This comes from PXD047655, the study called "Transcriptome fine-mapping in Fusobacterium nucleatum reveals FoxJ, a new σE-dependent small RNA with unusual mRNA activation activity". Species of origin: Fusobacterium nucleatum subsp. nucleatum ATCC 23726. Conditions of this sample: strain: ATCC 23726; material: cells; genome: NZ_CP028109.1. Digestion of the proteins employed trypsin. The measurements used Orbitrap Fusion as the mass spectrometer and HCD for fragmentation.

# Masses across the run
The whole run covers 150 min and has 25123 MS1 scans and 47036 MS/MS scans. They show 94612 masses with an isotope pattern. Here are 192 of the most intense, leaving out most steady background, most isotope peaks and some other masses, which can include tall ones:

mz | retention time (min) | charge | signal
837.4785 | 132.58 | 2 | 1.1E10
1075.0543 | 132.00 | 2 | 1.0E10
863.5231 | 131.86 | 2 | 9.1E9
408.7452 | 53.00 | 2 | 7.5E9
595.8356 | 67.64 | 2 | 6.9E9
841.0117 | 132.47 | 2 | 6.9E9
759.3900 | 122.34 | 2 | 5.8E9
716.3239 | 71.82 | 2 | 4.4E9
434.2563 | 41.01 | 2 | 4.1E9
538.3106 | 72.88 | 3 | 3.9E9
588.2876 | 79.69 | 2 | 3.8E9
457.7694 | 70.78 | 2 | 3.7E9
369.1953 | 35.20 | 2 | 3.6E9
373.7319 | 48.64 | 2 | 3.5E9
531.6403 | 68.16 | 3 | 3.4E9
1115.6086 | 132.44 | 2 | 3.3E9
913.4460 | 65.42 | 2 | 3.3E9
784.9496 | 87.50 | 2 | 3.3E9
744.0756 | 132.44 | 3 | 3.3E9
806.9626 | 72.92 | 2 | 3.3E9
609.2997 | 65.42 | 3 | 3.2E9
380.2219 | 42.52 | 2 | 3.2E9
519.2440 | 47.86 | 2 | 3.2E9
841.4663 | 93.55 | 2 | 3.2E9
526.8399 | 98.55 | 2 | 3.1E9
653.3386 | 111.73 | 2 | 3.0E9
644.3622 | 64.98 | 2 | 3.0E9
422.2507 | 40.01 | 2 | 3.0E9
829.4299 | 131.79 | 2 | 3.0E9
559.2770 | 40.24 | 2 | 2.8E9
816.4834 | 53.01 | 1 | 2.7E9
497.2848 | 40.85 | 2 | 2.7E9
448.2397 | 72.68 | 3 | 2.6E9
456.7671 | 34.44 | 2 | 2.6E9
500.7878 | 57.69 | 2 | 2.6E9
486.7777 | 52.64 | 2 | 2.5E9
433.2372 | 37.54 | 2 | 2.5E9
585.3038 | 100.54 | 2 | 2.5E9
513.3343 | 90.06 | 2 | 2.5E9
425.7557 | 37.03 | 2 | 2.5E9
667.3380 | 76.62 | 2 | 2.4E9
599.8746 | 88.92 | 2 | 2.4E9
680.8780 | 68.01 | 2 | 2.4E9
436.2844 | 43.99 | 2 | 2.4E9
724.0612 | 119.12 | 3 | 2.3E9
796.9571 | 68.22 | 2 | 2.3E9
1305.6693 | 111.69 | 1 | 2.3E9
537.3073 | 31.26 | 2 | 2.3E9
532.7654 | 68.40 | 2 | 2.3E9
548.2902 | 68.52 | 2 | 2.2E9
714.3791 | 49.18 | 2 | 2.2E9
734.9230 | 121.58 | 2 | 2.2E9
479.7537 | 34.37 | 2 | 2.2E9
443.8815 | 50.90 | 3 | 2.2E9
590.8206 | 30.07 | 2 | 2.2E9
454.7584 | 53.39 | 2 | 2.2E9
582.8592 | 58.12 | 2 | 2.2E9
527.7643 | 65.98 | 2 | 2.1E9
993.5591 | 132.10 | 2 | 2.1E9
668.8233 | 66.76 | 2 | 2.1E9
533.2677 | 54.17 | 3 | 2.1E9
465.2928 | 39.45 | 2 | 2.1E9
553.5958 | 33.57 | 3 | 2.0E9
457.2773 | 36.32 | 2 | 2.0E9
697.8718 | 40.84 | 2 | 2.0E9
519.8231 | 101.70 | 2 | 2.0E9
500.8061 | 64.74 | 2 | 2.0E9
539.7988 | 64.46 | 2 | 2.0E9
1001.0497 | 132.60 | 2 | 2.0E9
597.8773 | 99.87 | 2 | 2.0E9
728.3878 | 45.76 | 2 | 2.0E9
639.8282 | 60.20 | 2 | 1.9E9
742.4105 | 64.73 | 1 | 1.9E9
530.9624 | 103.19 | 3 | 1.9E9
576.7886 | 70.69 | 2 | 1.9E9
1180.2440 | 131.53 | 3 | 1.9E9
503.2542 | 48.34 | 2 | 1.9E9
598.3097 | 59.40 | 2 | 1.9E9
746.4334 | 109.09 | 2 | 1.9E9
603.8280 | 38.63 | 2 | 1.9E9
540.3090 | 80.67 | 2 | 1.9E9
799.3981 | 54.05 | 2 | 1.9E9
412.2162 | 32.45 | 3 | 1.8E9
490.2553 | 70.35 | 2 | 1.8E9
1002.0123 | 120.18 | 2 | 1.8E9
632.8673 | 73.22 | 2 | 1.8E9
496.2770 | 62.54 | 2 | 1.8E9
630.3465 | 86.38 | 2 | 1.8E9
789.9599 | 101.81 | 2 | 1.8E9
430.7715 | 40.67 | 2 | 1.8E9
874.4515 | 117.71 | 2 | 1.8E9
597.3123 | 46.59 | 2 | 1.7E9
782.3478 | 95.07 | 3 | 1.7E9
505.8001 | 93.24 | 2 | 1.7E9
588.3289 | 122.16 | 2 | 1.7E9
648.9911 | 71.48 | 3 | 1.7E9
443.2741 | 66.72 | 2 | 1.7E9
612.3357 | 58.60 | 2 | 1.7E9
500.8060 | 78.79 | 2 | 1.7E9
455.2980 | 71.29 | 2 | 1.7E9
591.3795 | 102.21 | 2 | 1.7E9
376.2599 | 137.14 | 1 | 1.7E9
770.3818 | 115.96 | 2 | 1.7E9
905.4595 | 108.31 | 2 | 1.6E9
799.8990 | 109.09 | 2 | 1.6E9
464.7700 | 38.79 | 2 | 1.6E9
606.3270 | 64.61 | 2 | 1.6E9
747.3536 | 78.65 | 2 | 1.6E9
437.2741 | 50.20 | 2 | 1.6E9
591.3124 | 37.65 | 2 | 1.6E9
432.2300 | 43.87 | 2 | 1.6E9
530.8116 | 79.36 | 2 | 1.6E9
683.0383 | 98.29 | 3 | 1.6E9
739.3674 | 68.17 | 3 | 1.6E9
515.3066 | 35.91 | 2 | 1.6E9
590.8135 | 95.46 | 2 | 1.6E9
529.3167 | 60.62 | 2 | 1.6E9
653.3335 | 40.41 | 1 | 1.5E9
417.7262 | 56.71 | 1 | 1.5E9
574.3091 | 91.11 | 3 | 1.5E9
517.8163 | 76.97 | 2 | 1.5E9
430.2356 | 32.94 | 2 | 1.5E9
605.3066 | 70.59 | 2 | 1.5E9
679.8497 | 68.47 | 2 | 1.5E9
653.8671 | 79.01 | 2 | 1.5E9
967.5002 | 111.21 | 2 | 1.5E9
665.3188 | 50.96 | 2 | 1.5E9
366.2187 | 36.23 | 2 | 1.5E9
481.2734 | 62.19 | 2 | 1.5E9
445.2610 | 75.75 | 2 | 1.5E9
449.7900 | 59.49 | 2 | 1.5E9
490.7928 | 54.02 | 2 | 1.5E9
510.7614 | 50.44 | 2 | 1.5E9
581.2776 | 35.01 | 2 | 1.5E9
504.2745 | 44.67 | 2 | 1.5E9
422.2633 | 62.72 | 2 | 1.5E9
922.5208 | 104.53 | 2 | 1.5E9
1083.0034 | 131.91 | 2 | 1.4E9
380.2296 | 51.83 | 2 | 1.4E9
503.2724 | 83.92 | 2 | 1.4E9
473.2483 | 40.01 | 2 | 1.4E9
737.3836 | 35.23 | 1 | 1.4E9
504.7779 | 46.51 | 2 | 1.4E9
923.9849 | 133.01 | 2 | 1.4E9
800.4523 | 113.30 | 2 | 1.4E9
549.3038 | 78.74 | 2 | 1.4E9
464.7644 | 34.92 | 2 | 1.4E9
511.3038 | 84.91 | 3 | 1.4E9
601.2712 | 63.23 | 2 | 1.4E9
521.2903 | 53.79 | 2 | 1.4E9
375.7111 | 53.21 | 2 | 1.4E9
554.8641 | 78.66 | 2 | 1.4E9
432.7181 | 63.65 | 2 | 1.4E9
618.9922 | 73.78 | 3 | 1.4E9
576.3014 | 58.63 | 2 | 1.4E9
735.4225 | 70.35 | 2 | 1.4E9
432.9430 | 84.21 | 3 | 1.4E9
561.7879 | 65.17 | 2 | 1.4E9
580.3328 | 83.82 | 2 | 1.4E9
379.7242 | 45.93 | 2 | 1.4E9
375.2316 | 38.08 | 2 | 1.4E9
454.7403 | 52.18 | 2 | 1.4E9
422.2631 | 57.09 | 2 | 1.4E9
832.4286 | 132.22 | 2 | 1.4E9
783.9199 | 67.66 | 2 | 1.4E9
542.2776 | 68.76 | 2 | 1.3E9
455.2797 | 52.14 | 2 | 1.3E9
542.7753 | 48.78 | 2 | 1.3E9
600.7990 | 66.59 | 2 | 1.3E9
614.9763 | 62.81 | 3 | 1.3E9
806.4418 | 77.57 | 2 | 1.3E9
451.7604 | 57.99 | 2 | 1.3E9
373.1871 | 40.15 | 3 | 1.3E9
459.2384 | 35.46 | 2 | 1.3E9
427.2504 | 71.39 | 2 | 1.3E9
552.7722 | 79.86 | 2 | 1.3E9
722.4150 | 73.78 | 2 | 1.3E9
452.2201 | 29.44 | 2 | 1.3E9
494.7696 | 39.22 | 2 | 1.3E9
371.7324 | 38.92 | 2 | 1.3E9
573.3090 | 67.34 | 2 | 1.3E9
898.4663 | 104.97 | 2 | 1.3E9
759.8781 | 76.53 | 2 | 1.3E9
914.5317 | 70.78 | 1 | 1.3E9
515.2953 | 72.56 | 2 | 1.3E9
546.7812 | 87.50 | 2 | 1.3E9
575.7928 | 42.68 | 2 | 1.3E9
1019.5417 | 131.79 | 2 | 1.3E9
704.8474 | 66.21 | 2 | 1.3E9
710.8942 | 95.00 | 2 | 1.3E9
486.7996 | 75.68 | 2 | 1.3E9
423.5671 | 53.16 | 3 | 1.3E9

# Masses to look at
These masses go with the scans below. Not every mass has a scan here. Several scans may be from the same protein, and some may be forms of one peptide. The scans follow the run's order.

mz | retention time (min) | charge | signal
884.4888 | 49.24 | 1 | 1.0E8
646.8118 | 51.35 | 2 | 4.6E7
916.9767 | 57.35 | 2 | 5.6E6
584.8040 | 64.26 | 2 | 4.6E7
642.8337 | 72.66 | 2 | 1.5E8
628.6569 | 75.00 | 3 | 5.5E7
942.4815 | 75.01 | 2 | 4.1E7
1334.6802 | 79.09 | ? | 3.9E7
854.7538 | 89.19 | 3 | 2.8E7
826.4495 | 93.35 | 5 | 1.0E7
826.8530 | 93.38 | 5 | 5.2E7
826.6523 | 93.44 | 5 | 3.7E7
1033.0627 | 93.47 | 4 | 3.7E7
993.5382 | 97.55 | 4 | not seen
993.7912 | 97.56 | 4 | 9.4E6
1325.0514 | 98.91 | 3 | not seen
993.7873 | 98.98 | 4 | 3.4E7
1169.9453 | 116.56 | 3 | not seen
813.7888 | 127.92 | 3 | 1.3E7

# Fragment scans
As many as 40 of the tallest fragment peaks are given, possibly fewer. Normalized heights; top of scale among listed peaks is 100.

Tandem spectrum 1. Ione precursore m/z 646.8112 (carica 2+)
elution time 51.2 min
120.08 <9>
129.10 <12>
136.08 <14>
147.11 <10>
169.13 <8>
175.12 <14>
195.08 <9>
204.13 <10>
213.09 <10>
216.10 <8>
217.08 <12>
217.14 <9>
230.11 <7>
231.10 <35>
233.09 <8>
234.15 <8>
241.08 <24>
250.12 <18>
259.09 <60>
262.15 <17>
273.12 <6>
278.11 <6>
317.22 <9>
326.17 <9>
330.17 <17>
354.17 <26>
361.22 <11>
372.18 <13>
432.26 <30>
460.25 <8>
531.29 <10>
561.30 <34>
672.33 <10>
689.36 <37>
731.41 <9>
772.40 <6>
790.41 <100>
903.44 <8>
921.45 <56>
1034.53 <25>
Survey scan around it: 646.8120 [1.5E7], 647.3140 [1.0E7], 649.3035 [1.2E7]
Matched peaks: 175.12 -> y1 +R, 262.15 -> y2 +S, 361.22 -> y3 +V, 432.26 -> y4 +A, 561.30 -> y5 +E, 689.36 -> y6 +Q, 790.41 -> y7 +T, 921.45 -> y8 +M, 1034.53 -> y9 +L, 259.09 -> b2 +EE, 372.18 -> b3 +L, 672.33 -> y6-NH3, 772.40 -> y7-H2O, 903.44 -> y8-H2O, 241.08 -> b2-H2O, 354.17 -> b3-H2O, 231.10 -> a2, 230.11 -> int TQ, 233.09 -> int MT
Sequence: EELMTQEAVSR
Conf.: 0.99
Lower-ranked matches: none

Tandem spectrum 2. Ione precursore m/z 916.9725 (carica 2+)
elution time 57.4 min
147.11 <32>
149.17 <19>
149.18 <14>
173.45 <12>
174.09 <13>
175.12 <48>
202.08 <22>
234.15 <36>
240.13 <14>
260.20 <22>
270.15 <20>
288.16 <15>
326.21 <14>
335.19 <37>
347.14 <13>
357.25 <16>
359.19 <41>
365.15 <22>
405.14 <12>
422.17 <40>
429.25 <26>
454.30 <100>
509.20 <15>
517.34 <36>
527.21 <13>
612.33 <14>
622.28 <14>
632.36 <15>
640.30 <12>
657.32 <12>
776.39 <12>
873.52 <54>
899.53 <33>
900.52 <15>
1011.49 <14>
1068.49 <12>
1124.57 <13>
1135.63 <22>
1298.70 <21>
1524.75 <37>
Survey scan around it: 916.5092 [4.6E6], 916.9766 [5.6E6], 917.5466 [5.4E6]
Matched peaks: 147.11 -> y1 +K, 234.15 -> y2 +S, 335.19 -> y3 +T, 1135.63 -> y11, 1298.70 -> y12 +Y, 202.08 -> b2 +NS, 365.15 -> b3 +Y, 422.17 -> b4 +G, 1011.49 -> b9, 1124.57 -> b10 +I, 347.14 -> b3-H2O, 405.14 -> b4-NH3, 174.09 -> a2
Sequence: NSYGIYAKNITTTATSK
Conf.: 0.99
Lower-ranked matches: none

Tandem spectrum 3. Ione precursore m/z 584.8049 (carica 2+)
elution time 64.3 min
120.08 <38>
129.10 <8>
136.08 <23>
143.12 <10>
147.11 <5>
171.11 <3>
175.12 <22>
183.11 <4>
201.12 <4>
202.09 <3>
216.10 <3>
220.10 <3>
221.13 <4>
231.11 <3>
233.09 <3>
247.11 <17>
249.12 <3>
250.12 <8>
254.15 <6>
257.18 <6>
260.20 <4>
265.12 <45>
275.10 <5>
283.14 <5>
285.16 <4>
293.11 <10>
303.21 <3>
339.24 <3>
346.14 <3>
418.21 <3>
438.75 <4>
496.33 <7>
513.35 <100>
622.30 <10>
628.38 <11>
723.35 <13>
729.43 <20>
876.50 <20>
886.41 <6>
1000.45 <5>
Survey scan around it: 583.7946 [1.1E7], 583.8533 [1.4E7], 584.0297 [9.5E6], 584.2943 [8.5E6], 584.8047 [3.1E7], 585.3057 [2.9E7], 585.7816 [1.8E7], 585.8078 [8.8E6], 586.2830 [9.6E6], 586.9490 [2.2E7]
Matched peaks: 175.12 -> y1 +R, 303.21 -> y2 +K, 513.35 -> y4 +PL, 257.18 -> y4(2+), 628.38 -> y5 +D, 729.43 -> y6 +T, 876.50 -> y7 +F, 438.75 -> y7(2+), 293.11 -> b2 +EY, 496.33 -> y4-NH3, 275.10 -> b2-H2O, 265.12 -> a2, 221.13 -> int FT-CO, 231.11 -> int FT-H2O, 249.12 -> int FT, 339.24 -> int PLK, 120.08 -> F immonium, 136.08 -> Y immonium
Sequence: EYFTDPLKR
Conf.: 0.99
Lower-ranked matches: none
Probably mixed in: GINYTGFGADR (2+, m/z 585.78): 171.11 -> b2, 285.16 -> b3, 418.21 -> y4, 622.30 -> y6, 723.35 -> y7, 886.41 -> y8, 1000.45 -> y9

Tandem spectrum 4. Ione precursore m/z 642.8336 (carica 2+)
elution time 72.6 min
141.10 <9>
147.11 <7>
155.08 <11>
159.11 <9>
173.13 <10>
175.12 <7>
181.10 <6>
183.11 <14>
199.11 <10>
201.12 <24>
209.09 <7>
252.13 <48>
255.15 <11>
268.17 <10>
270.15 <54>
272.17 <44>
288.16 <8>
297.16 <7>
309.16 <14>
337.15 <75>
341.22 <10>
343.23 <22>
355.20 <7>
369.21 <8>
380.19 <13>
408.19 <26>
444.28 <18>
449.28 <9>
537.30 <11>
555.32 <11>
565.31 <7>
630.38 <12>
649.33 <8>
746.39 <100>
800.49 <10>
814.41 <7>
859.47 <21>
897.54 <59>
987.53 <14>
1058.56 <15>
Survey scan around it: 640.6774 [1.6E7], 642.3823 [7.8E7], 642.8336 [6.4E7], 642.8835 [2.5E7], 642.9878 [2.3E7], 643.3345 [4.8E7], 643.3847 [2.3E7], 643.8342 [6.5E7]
Matched peaks: 175.12 -> y1 +R, 272.17 -> y2 +P, 649.33 -> y5 +TFE, 746.39 -> y6 +P, 859.47 -> y7 +L, 987.53 -> y9 +GA, 1058.56 -> y10 +A, 255.15 -> y2-NH3, 209.09 -> b2-H2O, 337.15 -> b4-H2O, 408.19 -> b5-H2O, 199.11 -> a2, 270.15 -> a3, 297.16 -> int PAGA
Sequence: EPAGALPTFEPR
Conf.: 0.99
Lower-ranked matches: none
Probably mixed in: ISSVPGISVTPVK (2+, m/z 642.38): 147.11 -> y1, 201.12 -> b2, 288.16 -> b3, 343.23 -> y3, 444.28 -> y4, 630.38 -> y6, 800.49 -> y8, 897.54 -> y9

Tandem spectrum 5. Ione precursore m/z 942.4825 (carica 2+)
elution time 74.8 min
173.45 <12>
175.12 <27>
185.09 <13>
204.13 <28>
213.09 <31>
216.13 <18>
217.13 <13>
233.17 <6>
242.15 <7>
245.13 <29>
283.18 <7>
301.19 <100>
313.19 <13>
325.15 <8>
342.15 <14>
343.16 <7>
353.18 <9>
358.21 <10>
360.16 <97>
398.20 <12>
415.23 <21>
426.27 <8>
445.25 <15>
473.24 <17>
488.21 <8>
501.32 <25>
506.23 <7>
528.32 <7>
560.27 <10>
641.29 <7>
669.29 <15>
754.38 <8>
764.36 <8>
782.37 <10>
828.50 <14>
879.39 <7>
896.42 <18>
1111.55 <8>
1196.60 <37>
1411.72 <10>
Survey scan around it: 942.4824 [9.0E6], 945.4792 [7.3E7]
Matched peaks: 204.13 -> y2 +GK, 301.19 -> y3 +P, 415.23 -> y4 +N, 528.32 -> y5 +L, 1196.60 -> y11, 1411.72 -> y13 +SK, 213.09 -> b2 +DP, 360.16 -> b3 +F, 473.24 -> b4 +I, 560.27 -> b5 +S, 283.18 -> y3-H2O, 398.20 -> y4-NH3, 342.15 -> b3-H2O, 185.09 -> a2, 445.25 -> a4, 216.13 -> int SK, 217.13 -> int PF-CO, 245.13 -> int PF, 313.19 -> int SKP, 343.16 -> int PSGT, 358.21 -> int PFI, 426.27 -> int ISKP, 506.23 -> int PSGTY, 669.29 -> int PSGTYY
Sequence: DPFISKPSGTYYLNPGK
Conf.: 0.99
Lower-ranked matches: none

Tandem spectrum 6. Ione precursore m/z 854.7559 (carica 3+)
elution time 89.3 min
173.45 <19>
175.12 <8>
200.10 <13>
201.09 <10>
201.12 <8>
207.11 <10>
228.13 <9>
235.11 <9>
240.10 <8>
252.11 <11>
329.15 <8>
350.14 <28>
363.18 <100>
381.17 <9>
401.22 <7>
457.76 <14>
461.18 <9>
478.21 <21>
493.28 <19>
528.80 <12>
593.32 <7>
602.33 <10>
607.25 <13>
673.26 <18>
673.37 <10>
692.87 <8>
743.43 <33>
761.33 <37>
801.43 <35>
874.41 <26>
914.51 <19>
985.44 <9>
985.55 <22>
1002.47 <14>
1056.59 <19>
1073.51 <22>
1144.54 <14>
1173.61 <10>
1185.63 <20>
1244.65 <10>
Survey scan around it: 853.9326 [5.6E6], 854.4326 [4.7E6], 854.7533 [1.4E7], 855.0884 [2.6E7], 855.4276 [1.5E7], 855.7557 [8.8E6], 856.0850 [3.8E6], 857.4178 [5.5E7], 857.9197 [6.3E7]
Matched peaks: 175.12 -> y1 +R, 801.43 -> y6, 401.22 -> y6(2+), 914.51 -> y7 +L, 457.76 -> y7(2+), 985.55 -> y8 +A, 493.28 -> y8(2+), 1056.59 -> y9 +A, 528.80 -> y9(2+), 874.41 -> b9
Sequence: GTIELTGDSNSNIGM[+15.9949]AALNRGE[+57.0215]IR
Conf.: 0.35
Lower-ranked matches: something else (prob. 0.65)

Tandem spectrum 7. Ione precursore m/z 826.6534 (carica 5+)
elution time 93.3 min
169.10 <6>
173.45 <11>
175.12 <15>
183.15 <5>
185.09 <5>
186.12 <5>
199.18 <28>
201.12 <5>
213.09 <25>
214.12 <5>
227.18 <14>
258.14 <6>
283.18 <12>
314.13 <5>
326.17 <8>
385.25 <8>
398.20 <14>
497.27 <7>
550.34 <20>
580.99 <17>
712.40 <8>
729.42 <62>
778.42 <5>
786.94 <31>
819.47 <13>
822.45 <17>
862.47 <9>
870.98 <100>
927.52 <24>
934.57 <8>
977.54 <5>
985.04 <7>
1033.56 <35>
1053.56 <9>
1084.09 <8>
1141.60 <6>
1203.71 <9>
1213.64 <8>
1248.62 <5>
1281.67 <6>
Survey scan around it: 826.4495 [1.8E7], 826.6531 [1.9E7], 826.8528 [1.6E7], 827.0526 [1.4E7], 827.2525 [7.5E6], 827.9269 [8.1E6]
Matched peaks: 175.12 -> y1 +R, 729.42 -> y13(2+), 786.94 -> y14(2+) +N[+0.9840], 822.45 -> y15(2+) +A, 870.98 -> y16(2+) +P, 580.99 -> y16(3+), 927.52 -> y17(2+) +I, 985.04 -> y18(2+) +D, 1033.56 -> y19(2+) +P, 1084.09 -> y20(2+) +T, 1141.60 -> y21(2+) +D, 227.18 -> b2 +LI, 385.25 -> b4 +GT, 934.57 -> b10, 1203.71 -> b13 +PAT, 778.42 -> y14-NH3(2+), 862.47 -> y16-NH3(2+), 199.18 -> a2, 169.10 -> int AP, 185.09 -> int PS, 186.12 -> int GK, 213.09 -> int PD, 214.12 -> int VN, 283.18 -> int PGK, 314.13 -> int DTP, 326.17 -> int PDI, 398.20 -> int PSVN, 497.27 -> int PSVNV, 550.34 -> int PGKPVA
Sequence: LIGTPGKPVAPATPSVNVFDTPDIPAN[+0.9840]GQSFAQRPIIGKR as its M+1 isotope
Conf.: 0.90
Lower-ranked matches: none

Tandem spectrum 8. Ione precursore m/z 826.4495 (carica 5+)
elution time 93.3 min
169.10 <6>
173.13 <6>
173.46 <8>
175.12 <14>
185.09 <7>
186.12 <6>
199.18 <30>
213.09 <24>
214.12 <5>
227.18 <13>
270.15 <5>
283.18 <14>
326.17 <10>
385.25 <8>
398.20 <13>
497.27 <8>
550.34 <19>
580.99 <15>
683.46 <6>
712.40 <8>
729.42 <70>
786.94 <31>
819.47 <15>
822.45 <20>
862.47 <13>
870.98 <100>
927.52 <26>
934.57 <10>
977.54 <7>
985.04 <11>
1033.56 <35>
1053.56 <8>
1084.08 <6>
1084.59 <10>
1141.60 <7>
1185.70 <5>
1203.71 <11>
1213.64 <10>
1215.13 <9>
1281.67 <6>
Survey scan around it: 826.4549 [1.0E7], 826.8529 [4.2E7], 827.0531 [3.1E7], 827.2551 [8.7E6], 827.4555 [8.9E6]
Matched peaks: 175.12 -> y1 +R, 683.46 -> y6, 729.42 -> y13(2+), 786.94 -> y14(2+) +N[+0.9840], 822.45 -> y15(2+) +A, 870.98 -> y16(2+) +P, 580.99 -> y16(3+), 927.52 -> y17(2+) +I, 985.04 -> y18(2+) +D, 1033.56 -> y19(2+) +P, 1084.08 -> y20(2+) +T, 1141.60 -> y21(2+) +D, 1215.13 -> y22(2+) +F, 227.18 -> b2 +LI, 385.25 -> b4 +GT, 934.57 -> b10, 1203.71 -> b13 +PAT, 862.47 -> y16-NH3(2+), 199.18 -> a2, 169.10 -> int AP, 185.09 -> int PS, 186.12 -> int GK, 213.09 -> int PD, 214.12 -> int VN, 270.15 -> int PAT, 283.18 -> int PGK, 326.17 -> int PDI, 398.20 -> int PSVN, 497.27 -> int PSVNV, 550.34 -> int PGKPVA, 1084.59 -> y20(2+) 13C
Sequence: LIGTPGKPVAPATPSVNVFDTPDIPAN[+0.9840]GQSFAQRPIIGKR
Conf.: 0.90
Lower-ranked matches: none

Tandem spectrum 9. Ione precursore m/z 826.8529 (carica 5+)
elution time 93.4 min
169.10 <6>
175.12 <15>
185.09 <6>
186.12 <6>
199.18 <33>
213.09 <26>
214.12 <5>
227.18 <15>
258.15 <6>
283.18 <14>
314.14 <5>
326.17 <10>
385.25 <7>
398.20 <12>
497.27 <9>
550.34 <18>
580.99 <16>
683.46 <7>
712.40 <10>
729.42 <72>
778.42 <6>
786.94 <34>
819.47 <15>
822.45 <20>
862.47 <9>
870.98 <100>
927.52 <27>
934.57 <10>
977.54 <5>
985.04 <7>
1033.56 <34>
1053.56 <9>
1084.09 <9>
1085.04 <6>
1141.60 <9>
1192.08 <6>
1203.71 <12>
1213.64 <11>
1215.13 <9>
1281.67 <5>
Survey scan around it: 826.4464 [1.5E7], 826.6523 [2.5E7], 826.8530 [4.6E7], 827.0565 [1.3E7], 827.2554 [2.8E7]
Matched peaks: 175.12 -> y1 +R, 683.46 -> y6, 729.42 -> y13(2+), 786.94 -> y14(2+) +N[+0.9840], 822.45 -> y15(2+) +A, 870.98 -> y16(2+) +P, 580.99 -> y16(3+), 927.52 -> y17(2+) +I, 985.04 -> y18(2+) +D, 1033.56 -> y19(2+) +P, 1084.09 -> y20(2+) +T, 1141.60 -> y21(2+) +D, 1215.13 -> y22(2+) +F, 227.18 -> b2 +LI, 385.25 -> b4 +GT, 934.57 -> b10, 1203.71 -> b13 +PAT, 778.42 -> y14-NH3(2+), 862.47 -> y16-NH3(2+), 199.18 -> a2, 169.10 -> int AP, 185.09 -> int PS, 186.12 -> int GK, 213.09 -> int PD, 214.12 -> int VN, 283.18 -> int PGK, 314.14 -> int DTP, 326.17 -> int PDI, 398.20 -> int PSVN, 497.27 -> int PSVNV, 550.34 -> int PGKPVA
Sequence: LIGTPGKPVAPATPSVNVFDTPDIPAN[+0.9840]GQSFAQRPIIGKR as its M+2 isotope
Conf.: 0.90
Lower-ranked matches: none

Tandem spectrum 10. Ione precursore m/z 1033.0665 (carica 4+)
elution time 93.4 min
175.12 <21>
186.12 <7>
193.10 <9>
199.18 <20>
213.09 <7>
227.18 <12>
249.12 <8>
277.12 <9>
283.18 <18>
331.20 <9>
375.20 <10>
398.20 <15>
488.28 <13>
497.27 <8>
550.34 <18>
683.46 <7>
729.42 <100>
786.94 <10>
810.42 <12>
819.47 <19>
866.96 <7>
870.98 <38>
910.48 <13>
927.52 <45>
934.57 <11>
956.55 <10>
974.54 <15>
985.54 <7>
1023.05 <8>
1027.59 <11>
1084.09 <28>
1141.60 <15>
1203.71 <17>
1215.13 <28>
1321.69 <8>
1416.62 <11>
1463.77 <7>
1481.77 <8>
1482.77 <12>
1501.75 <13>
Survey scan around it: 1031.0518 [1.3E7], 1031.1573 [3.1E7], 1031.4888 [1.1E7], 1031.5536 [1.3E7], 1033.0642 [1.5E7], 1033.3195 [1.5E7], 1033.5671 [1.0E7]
Matched peaks: 175.12 -> y1 +R, 683.46 -> y6, 729.42 -> y13(2+), 786.94 -> y14(2+) +N[+0.9840], 870.98 -> y16(2+) +PA, 927.52 -> y17(2+) +I, 1084.09 -> y20(2+) +TPD, 1141.60 -> y21(2+) +D, 1215.13 -> y22(2+) +F, 810.42 -> y22(3+), 1321.69 -> y24(2+) +NV, 227.18 -> b2 +LI, 934.57 -> b10, 1203.71 -> b13 +PAT, 1023.05 -> b21-H2O(2+), 199.18 -> a2, 186.12 -> int GK, 213.09 -> int PD, 283.18 -> int PGK, 398.20 -> int PSVN, 497.27 -> int PSVNV, 550.34 -> int PGKPVA
Sequence: LIGTPGKPVAPATPSVNVFDTPDIPAN[+0.9840]GQSFAQRPIIGKR as its M+1 isotope
Conf.: 0.90
Lower-ranked matches: none

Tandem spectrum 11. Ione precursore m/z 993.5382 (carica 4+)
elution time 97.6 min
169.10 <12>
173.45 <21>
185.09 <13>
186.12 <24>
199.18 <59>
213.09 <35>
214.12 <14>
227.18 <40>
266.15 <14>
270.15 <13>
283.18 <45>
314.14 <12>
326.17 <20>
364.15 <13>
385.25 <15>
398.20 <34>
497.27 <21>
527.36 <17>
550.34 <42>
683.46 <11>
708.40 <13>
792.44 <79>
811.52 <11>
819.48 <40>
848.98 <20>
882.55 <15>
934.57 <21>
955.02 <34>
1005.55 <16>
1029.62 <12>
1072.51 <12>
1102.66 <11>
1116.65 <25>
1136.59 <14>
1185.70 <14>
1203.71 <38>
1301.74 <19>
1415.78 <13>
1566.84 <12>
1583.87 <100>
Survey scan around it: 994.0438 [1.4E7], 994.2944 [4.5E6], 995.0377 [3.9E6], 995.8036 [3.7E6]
Compared with scan 8, the neutral mass is about 157.09 Da lighter. The peaks in common include that scan's b2, b4, b10 and b13. Moved by the same mass, divided by the ion's charge: that scan's y14(2+) to 708.40 (y13(2+) here), y16(2+) to 792.44 (y15(2+) here), y17(2+) to 848.98 (y16(2+) here), y19(2+) to 955.02 (y18(2+) here), y20(2+) to 1005.55 (y19(2+) here).
Matched peaks: 527.36 -> y5, 683.46 -> y6 +R, 811.52 -> y7 +Q, 882.55 -> y8 +A, 1029.62 -> y9 +F, 1116.65 -> y10 +S, 1301.74 -> y12 +GQ, 1415.78 -> y13 +N, 708.40 -> y13(2+), 1583.87 -> y15 +PA, 792.44 -> y15(2+), 848.98 -> y16(2+) +I, 955.02 -> y18(2+) +PD, 1005.55 -> y19(2+) +T, 1136.59 -> y21(2+) +FD, 227.18 -> b2 +LI, 385.25 -> b4 +GT, 934.57 -> b10, 1102.66 -> b12 +PA, 1203.71 -> b13 +T, 186.12 -> y2-H2O, 1566.84 -> y15-NH3, 1185.70 -> b13-H2O, 199.18 -> a2, 169.10 -> int AP, 185.09 -> int PS, 213.09 -> int PD, 214.12 -> int VN, 270.15 -> int PAT, 283.18 -> int PGK, 314.14 -> int DTP, 326.17 -> int PDI, 364.15 -> int FDT, 398.20 -> int PSVN, 497.27 -> int PSVNV, 550.34 -> int PGKPVA
Sequence: LIGTPGKPVAPATPSVNVFDTPDIPANGQSFAQRPIIGK
Conf.: 0.90
Lower-ranked matches: none

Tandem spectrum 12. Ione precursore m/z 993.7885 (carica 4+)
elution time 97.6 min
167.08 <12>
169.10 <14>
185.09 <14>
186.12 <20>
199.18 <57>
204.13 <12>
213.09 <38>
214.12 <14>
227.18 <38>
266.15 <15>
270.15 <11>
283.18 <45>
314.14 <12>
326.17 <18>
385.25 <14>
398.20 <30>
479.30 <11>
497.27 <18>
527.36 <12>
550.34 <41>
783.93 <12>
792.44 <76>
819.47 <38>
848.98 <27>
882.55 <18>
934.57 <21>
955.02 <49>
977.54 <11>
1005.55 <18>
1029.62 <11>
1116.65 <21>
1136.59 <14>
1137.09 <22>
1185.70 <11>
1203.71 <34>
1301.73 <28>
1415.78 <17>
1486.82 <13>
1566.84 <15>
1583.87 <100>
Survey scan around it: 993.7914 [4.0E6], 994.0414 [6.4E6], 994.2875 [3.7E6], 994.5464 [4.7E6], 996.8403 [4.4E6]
Matched peaks: 204.13 -> y2 +GK, 527.36 -> y5 +PII, 882.55 -> y8 +AQR, 1029.62 -> y9 +F, 1116.65 -> y10 +S, 1301.73 -> y12 +GQ, 1415.78 -> y13 +N, 1486.82 -> y14 +A, 1583.87 -> y15 +P, 792.44 -> y15(2+), 848.98 -> y16(2+) +I, 955.02 -> y18(2+) +PD, 1005.55 -> y19(2+) +T, 1136.59 -> y21(2+) +FD, 227.18 -> b2 +LI, 385.25 -> b4 +GT, 934.57 -> b10, 1203.71 -> b13 +PAT, 186.12 -> y2-H2O, 1566.84 -> y15-NH3, 783.93 -> y15-NH3(2+), 1185.70 -> b13-H2O, 199.18 -> a2, 167.08 -> int PS-H2O, 169.10 -> int AP, 185.09 -> int PS, 213.09 -> int PD, 214.12 -> int VN, 270.15 -> int PAT, 283.18 -> int PGK, 314.14 -> int DTP, 326.17 -> int PDI, 398.20 -> int PSVN, 479.30 -> int PGKPV, 497.27 -> int PSVNV, 550.34 -> int PGKPVA, 1137.09 -> y21(2+) 13C
Sequence: LIGTPGKPVAPATPSVNVFDTPDIPANGQSFAQRPIIGK as its M+1 isotope
Conf.: 0.50
Lower-ranked matches: LIGTPGKPVAPATPSVN[+0.9840]VFDTPDIPANGQSFAQRPIIGK (prob. 0.40)

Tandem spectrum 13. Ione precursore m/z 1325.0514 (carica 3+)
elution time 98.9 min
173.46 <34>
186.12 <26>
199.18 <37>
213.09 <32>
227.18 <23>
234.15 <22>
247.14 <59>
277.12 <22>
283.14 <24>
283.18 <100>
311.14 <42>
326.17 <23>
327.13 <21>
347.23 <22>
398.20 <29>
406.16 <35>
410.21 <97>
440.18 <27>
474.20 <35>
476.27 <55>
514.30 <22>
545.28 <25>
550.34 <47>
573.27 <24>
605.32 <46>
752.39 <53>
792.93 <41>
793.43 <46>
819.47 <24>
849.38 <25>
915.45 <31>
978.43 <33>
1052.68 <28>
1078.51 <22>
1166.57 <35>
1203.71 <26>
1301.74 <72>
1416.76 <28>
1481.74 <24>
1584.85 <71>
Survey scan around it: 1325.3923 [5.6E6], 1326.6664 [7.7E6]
Matched peaks: 1301.74 -> y12, 1416.76 -> y13 +N[+0.9840], 1584.85 -> y15 +PA, 792.93 -> y15(2+), 227.18 -> b2 +LI, 1203.71 -> b13, 186.12 -> y2-H2O, 199.18 -> a2, 283.18 -> int PGK, 326.17 -> int PDI, 398.20 -> int PSVN, 550.34 -> int PGKPVA, 793.43 -> y15(2+) 13C
Sequence: LIGTPGKPVAPATPSVNVFDTPDIPAN[+0.9840]GQSFAQRPIIGK as its M+1 isotope
Conf.: 0.55
Lower-ranked matches: something else (prob. 0.45)

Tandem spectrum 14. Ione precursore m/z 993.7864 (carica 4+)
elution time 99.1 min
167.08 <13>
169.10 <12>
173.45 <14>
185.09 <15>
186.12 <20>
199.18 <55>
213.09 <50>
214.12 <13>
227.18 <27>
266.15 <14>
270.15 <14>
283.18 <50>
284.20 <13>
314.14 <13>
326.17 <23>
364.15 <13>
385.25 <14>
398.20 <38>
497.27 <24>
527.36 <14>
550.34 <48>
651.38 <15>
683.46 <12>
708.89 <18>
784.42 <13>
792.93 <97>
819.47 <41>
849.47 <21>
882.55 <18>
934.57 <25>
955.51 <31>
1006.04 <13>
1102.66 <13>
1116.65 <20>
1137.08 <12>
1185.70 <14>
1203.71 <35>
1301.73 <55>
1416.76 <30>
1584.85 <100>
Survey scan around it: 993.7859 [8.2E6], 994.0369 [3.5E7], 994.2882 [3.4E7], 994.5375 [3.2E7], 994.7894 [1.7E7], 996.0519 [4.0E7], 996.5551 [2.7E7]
Against scan 11, the neutral mass is about 0.99 Da heavier. Shared peaks include that scan's b10, b12, b13, y5, y6, y8, y10 and y12. Shifted by that mass, divided by the ion's charge: scan 11's y13 to 1416.76, y13(2+) to 708.89, y15 to 1584.85, y15(2+) to 792.93, y16(2+) to 849.47.
Matched peaks: 527.36 -> y5, 683.46 -> y6 +R, 882.55 -> y8 +AQ, 1116.65 -> y10 +SF, 1301.73 -> y12 +GQ, 651.38 -> y12(2+), 1416.76 -> y13 +N[+0.9840], 708.89 -> y13(2+), 1584.85 -> y15 +PA, 792.93 -> y15(2+), 849.47 -> y16(2+) +I, 955.51 -> y18(2+) +PD, 1006.04 -> y19(2+) +T, 1137.08 -> y21(2+) +FD, 227.18 -> b2 +LI, 284.20 -> b3 +G, 385.25 -> b4 +T, 934.57 -> b10, 1102.66 -> b12 +PA, 1203.71 -> b13 +T, 186.12 -> y2-H2O, 784.42 -> y15-NH3(2+), 1185.70 -> b13-H2O, 199.18 -> a2, 167.08 -> int PS-H2O, 169.10 -> int AP, 185.09 -> int PS, 213.09 -> int PD, 214.12 -> int VN, 270.15 -> int PAT, 283.18 -> int PGK, 314.14 -> int DTP, 326.17 -> int PDI, 364.15 -> int FDT, 398.20 -> int PSVN, 497.27 -> int PSVNV, 550.34 -> int PGKPVA
Sequence: LIGTPGKPVAPATPSVNVFDTPDIPAN[+0.9840]GQSFAQRPIIGK
Conf.: 0.90
Lower-ranked matches: none

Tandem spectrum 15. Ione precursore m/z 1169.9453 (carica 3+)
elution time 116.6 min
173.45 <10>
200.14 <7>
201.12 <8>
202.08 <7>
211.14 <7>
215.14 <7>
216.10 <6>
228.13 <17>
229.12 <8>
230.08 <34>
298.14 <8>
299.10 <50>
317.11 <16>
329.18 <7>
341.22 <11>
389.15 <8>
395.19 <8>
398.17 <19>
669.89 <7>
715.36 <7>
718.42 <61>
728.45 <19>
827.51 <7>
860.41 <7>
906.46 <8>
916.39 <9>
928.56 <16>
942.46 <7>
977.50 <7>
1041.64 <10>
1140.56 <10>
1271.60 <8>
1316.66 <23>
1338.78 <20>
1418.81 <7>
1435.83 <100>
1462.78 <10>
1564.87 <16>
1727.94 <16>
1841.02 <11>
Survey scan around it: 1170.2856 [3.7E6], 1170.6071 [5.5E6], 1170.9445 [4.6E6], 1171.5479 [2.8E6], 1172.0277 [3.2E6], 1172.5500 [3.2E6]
Matched peaks: 728.45 -> y7, 827.51 -> y8 +V, 928.56 -> y9 +T, 1041.64 -> y10 +I, 1338.78 -> y13 +PAE, 669.89 -> y13(2+), 1435.83 -> y14 +P, 718.42 -> y14(2+), 1564.87 -> y15 +E, 1727.94 -> y16 +Y, 1841.02 -> y17 +L, 230.08 -> b2 +ND, 317.11 -> b3 +S, 1418.81 -> y14-NH3, 299.10 -> b3-H2O, 398.17 -> b4-H2O, 202.08 -> a2, 200.14 -> int LN-CO, 201.12 -> int VT, 215.14 -> int LT, 216.10 -> int SAG, 228.13 -> int LN, 298.14 -> int PAE, 329.18 -> int TLN, 341.22 -> int LNI, 395.19 -> int EPPA
Sequence: NDSVTSSTYGLTTLNILYEPPAEITVSAGIRPK
Conf.: 0.90
Lower-ranked matches: none

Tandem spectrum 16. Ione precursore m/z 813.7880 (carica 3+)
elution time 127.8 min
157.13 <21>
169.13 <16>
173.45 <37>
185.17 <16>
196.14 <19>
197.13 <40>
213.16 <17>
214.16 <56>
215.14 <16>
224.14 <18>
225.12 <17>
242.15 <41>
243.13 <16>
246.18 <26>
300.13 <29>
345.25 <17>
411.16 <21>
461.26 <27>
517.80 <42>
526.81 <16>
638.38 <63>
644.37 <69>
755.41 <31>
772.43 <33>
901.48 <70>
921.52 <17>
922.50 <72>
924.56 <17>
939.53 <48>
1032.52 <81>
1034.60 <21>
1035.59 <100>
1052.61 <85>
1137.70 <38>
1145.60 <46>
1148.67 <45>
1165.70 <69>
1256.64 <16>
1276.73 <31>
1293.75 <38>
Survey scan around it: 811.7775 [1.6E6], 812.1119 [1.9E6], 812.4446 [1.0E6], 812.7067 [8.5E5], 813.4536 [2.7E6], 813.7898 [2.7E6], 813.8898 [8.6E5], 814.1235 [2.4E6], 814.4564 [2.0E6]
Matched peaks: 246.18 -> y2 +VK, 345.25 -> y3 +V, 644.37 -> y6 +GNQ, 772.43 -> y7 +Q, 901.48 -> y8 +E, 1032.52 -> y9 +M, 1145.60 -> y10 +L, 242.15 -> b2 +QL, 939.53 -> b8, 1052.61 -> b9 +L, 526.81 -> b9(2+), 1165.70 -> b10 +I, 1293.75 -> b11 +Q, 755.41 -> y7-NH3, 1256.64 -> y11-NH3, 224.14 -> b2-H2O, 225.12 -> b2-NH3, 921.52 -> b8-H2O, 922.50 -> b8-NH3, 461.26 -> b8-H2O(2+), 1035.59 -> b9-NH3, 517.80 -> b9-H2O(2+), 1148.67 -> b10-NH3, 1276.73 -> b11-NH3, 638.38 -> b11-H2O(2+), 214.16 -> a2, 1137.70 -> a10, 215.14 -> int LE-CO, 243.13 -> int LE, 300.13 -> int QGN
Sequence: QLEGLRLELIQLMEQGNQVVK as its M+1 isotope
Conf.: 0.90
Lower-ranked matches: none

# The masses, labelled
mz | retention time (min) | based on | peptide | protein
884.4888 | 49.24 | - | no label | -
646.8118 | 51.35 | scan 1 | EELMTQEAVSR | Autotransporter beta-domain protein (D5RBW2)
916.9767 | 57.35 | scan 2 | NSYGIYAKNITTTATSK | a variant or close relative of Autotransporter beta-domain protein (D5RBW2)
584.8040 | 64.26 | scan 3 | EYFTDPLKR | Autotransporter beta-domain protein (D5RBW2)
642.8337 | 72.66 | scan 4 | EPAGALPTFEPR | Autotransporter beta-domain protein (D5RBW2)
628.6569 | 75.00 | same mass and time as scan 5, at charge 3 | DPFISKPSGTYYLNPGK | Autotransporter beta-domain protein (D5RBW2)
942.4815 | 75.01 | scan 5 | DPFISKPSGTYYLNPGK | Autotransporter beta-domain protein (D5RBW2)
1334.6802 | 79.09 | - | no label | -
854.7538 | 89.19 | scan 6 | GTIELTGDSNSNIGM[+15.9949]AALNRGE[+57.0215]IR (only a guess) | a variant or close relative of Autotransporter beta-domain protein (D5RBW2), if the peptide is right
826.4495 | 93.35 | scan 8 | LIGTPGKPVAPATPSVNVFDTPDIPAN[+0.9840]GQSFAQRPIIGKR | Autotransporter beta-domain protein (D5RBW2)
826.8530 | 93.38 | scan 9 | LIGTPGKPVAPATPSVNVFDTPDIPAN[+0.9840]GQSFAQRPIIGKR as its M+2 isotope | Autotransporter beta-domain protein (D5RBW2)
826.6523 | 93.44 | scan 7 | LIGTPGKPVAPATPSVNVFDTPDIPAN[+0.9840]GQSFAQRPIIGKR as its M+1 isotope | Autotransporter beta-domain protein (D5RBW2)
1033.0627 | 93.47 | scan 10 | LIGTPGKPVAPATPSVNVFDTPDIPAN[+0.9840]GQSFAQRPIIGKR as its M+1 isotope | Autotransporter beta-domain protein (D5RBW2)
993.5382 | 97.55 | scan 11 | LIGTPGKPVAPATPSVNVFDTPDIPANGQSFAQRPIIGK | Autotransporter beta-domain protein (D5RBW2)
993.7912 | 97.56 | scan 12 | LIGTPGKPVAPATPSVNVFDTPDIPANGQSFAQRPIIGK as its M+1 isotope (uncertain) | Autotransporter beta-domain protein (D5RBW2)
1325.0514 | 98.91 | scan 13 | LIGTPGKPVAPATPSVNVFDTPDIPAN[+0.9840]GQSFAQRPIIGK as its M+1 isotope (uncertain) | Autotransporter beta-domain protein (D5RBW2), if the peptide is right
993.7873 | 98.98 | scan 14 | LIGTPGKPVAPATPSVNVFDTPDIPAN[+0.9840]GQSFAQRPIIGK | Autotransporter beta-domain protein (D5RBW2)
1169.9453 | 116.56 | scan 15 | NDSVTSSTYGLTTLNILYEPPAEITVSAGIRPK | Autotransporter beta-domain protein (D5RBW2)
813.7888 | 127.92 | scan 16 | QLEGLRLELIQLMEQGNQVVK as its M+1 isotope | Autotransporter beta-domain protein (D5RBW2)

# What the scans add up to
- Scans 1, 2, 3, 4, 5, 7, 8, 9, 10, 11, 12, 14, 15 and 16: 9 peptides of Autotransporter beta-domain protein (HMPREF0397_0697, D5RBW2) or of its close relatives. Scans 6 and 13 may belong here too.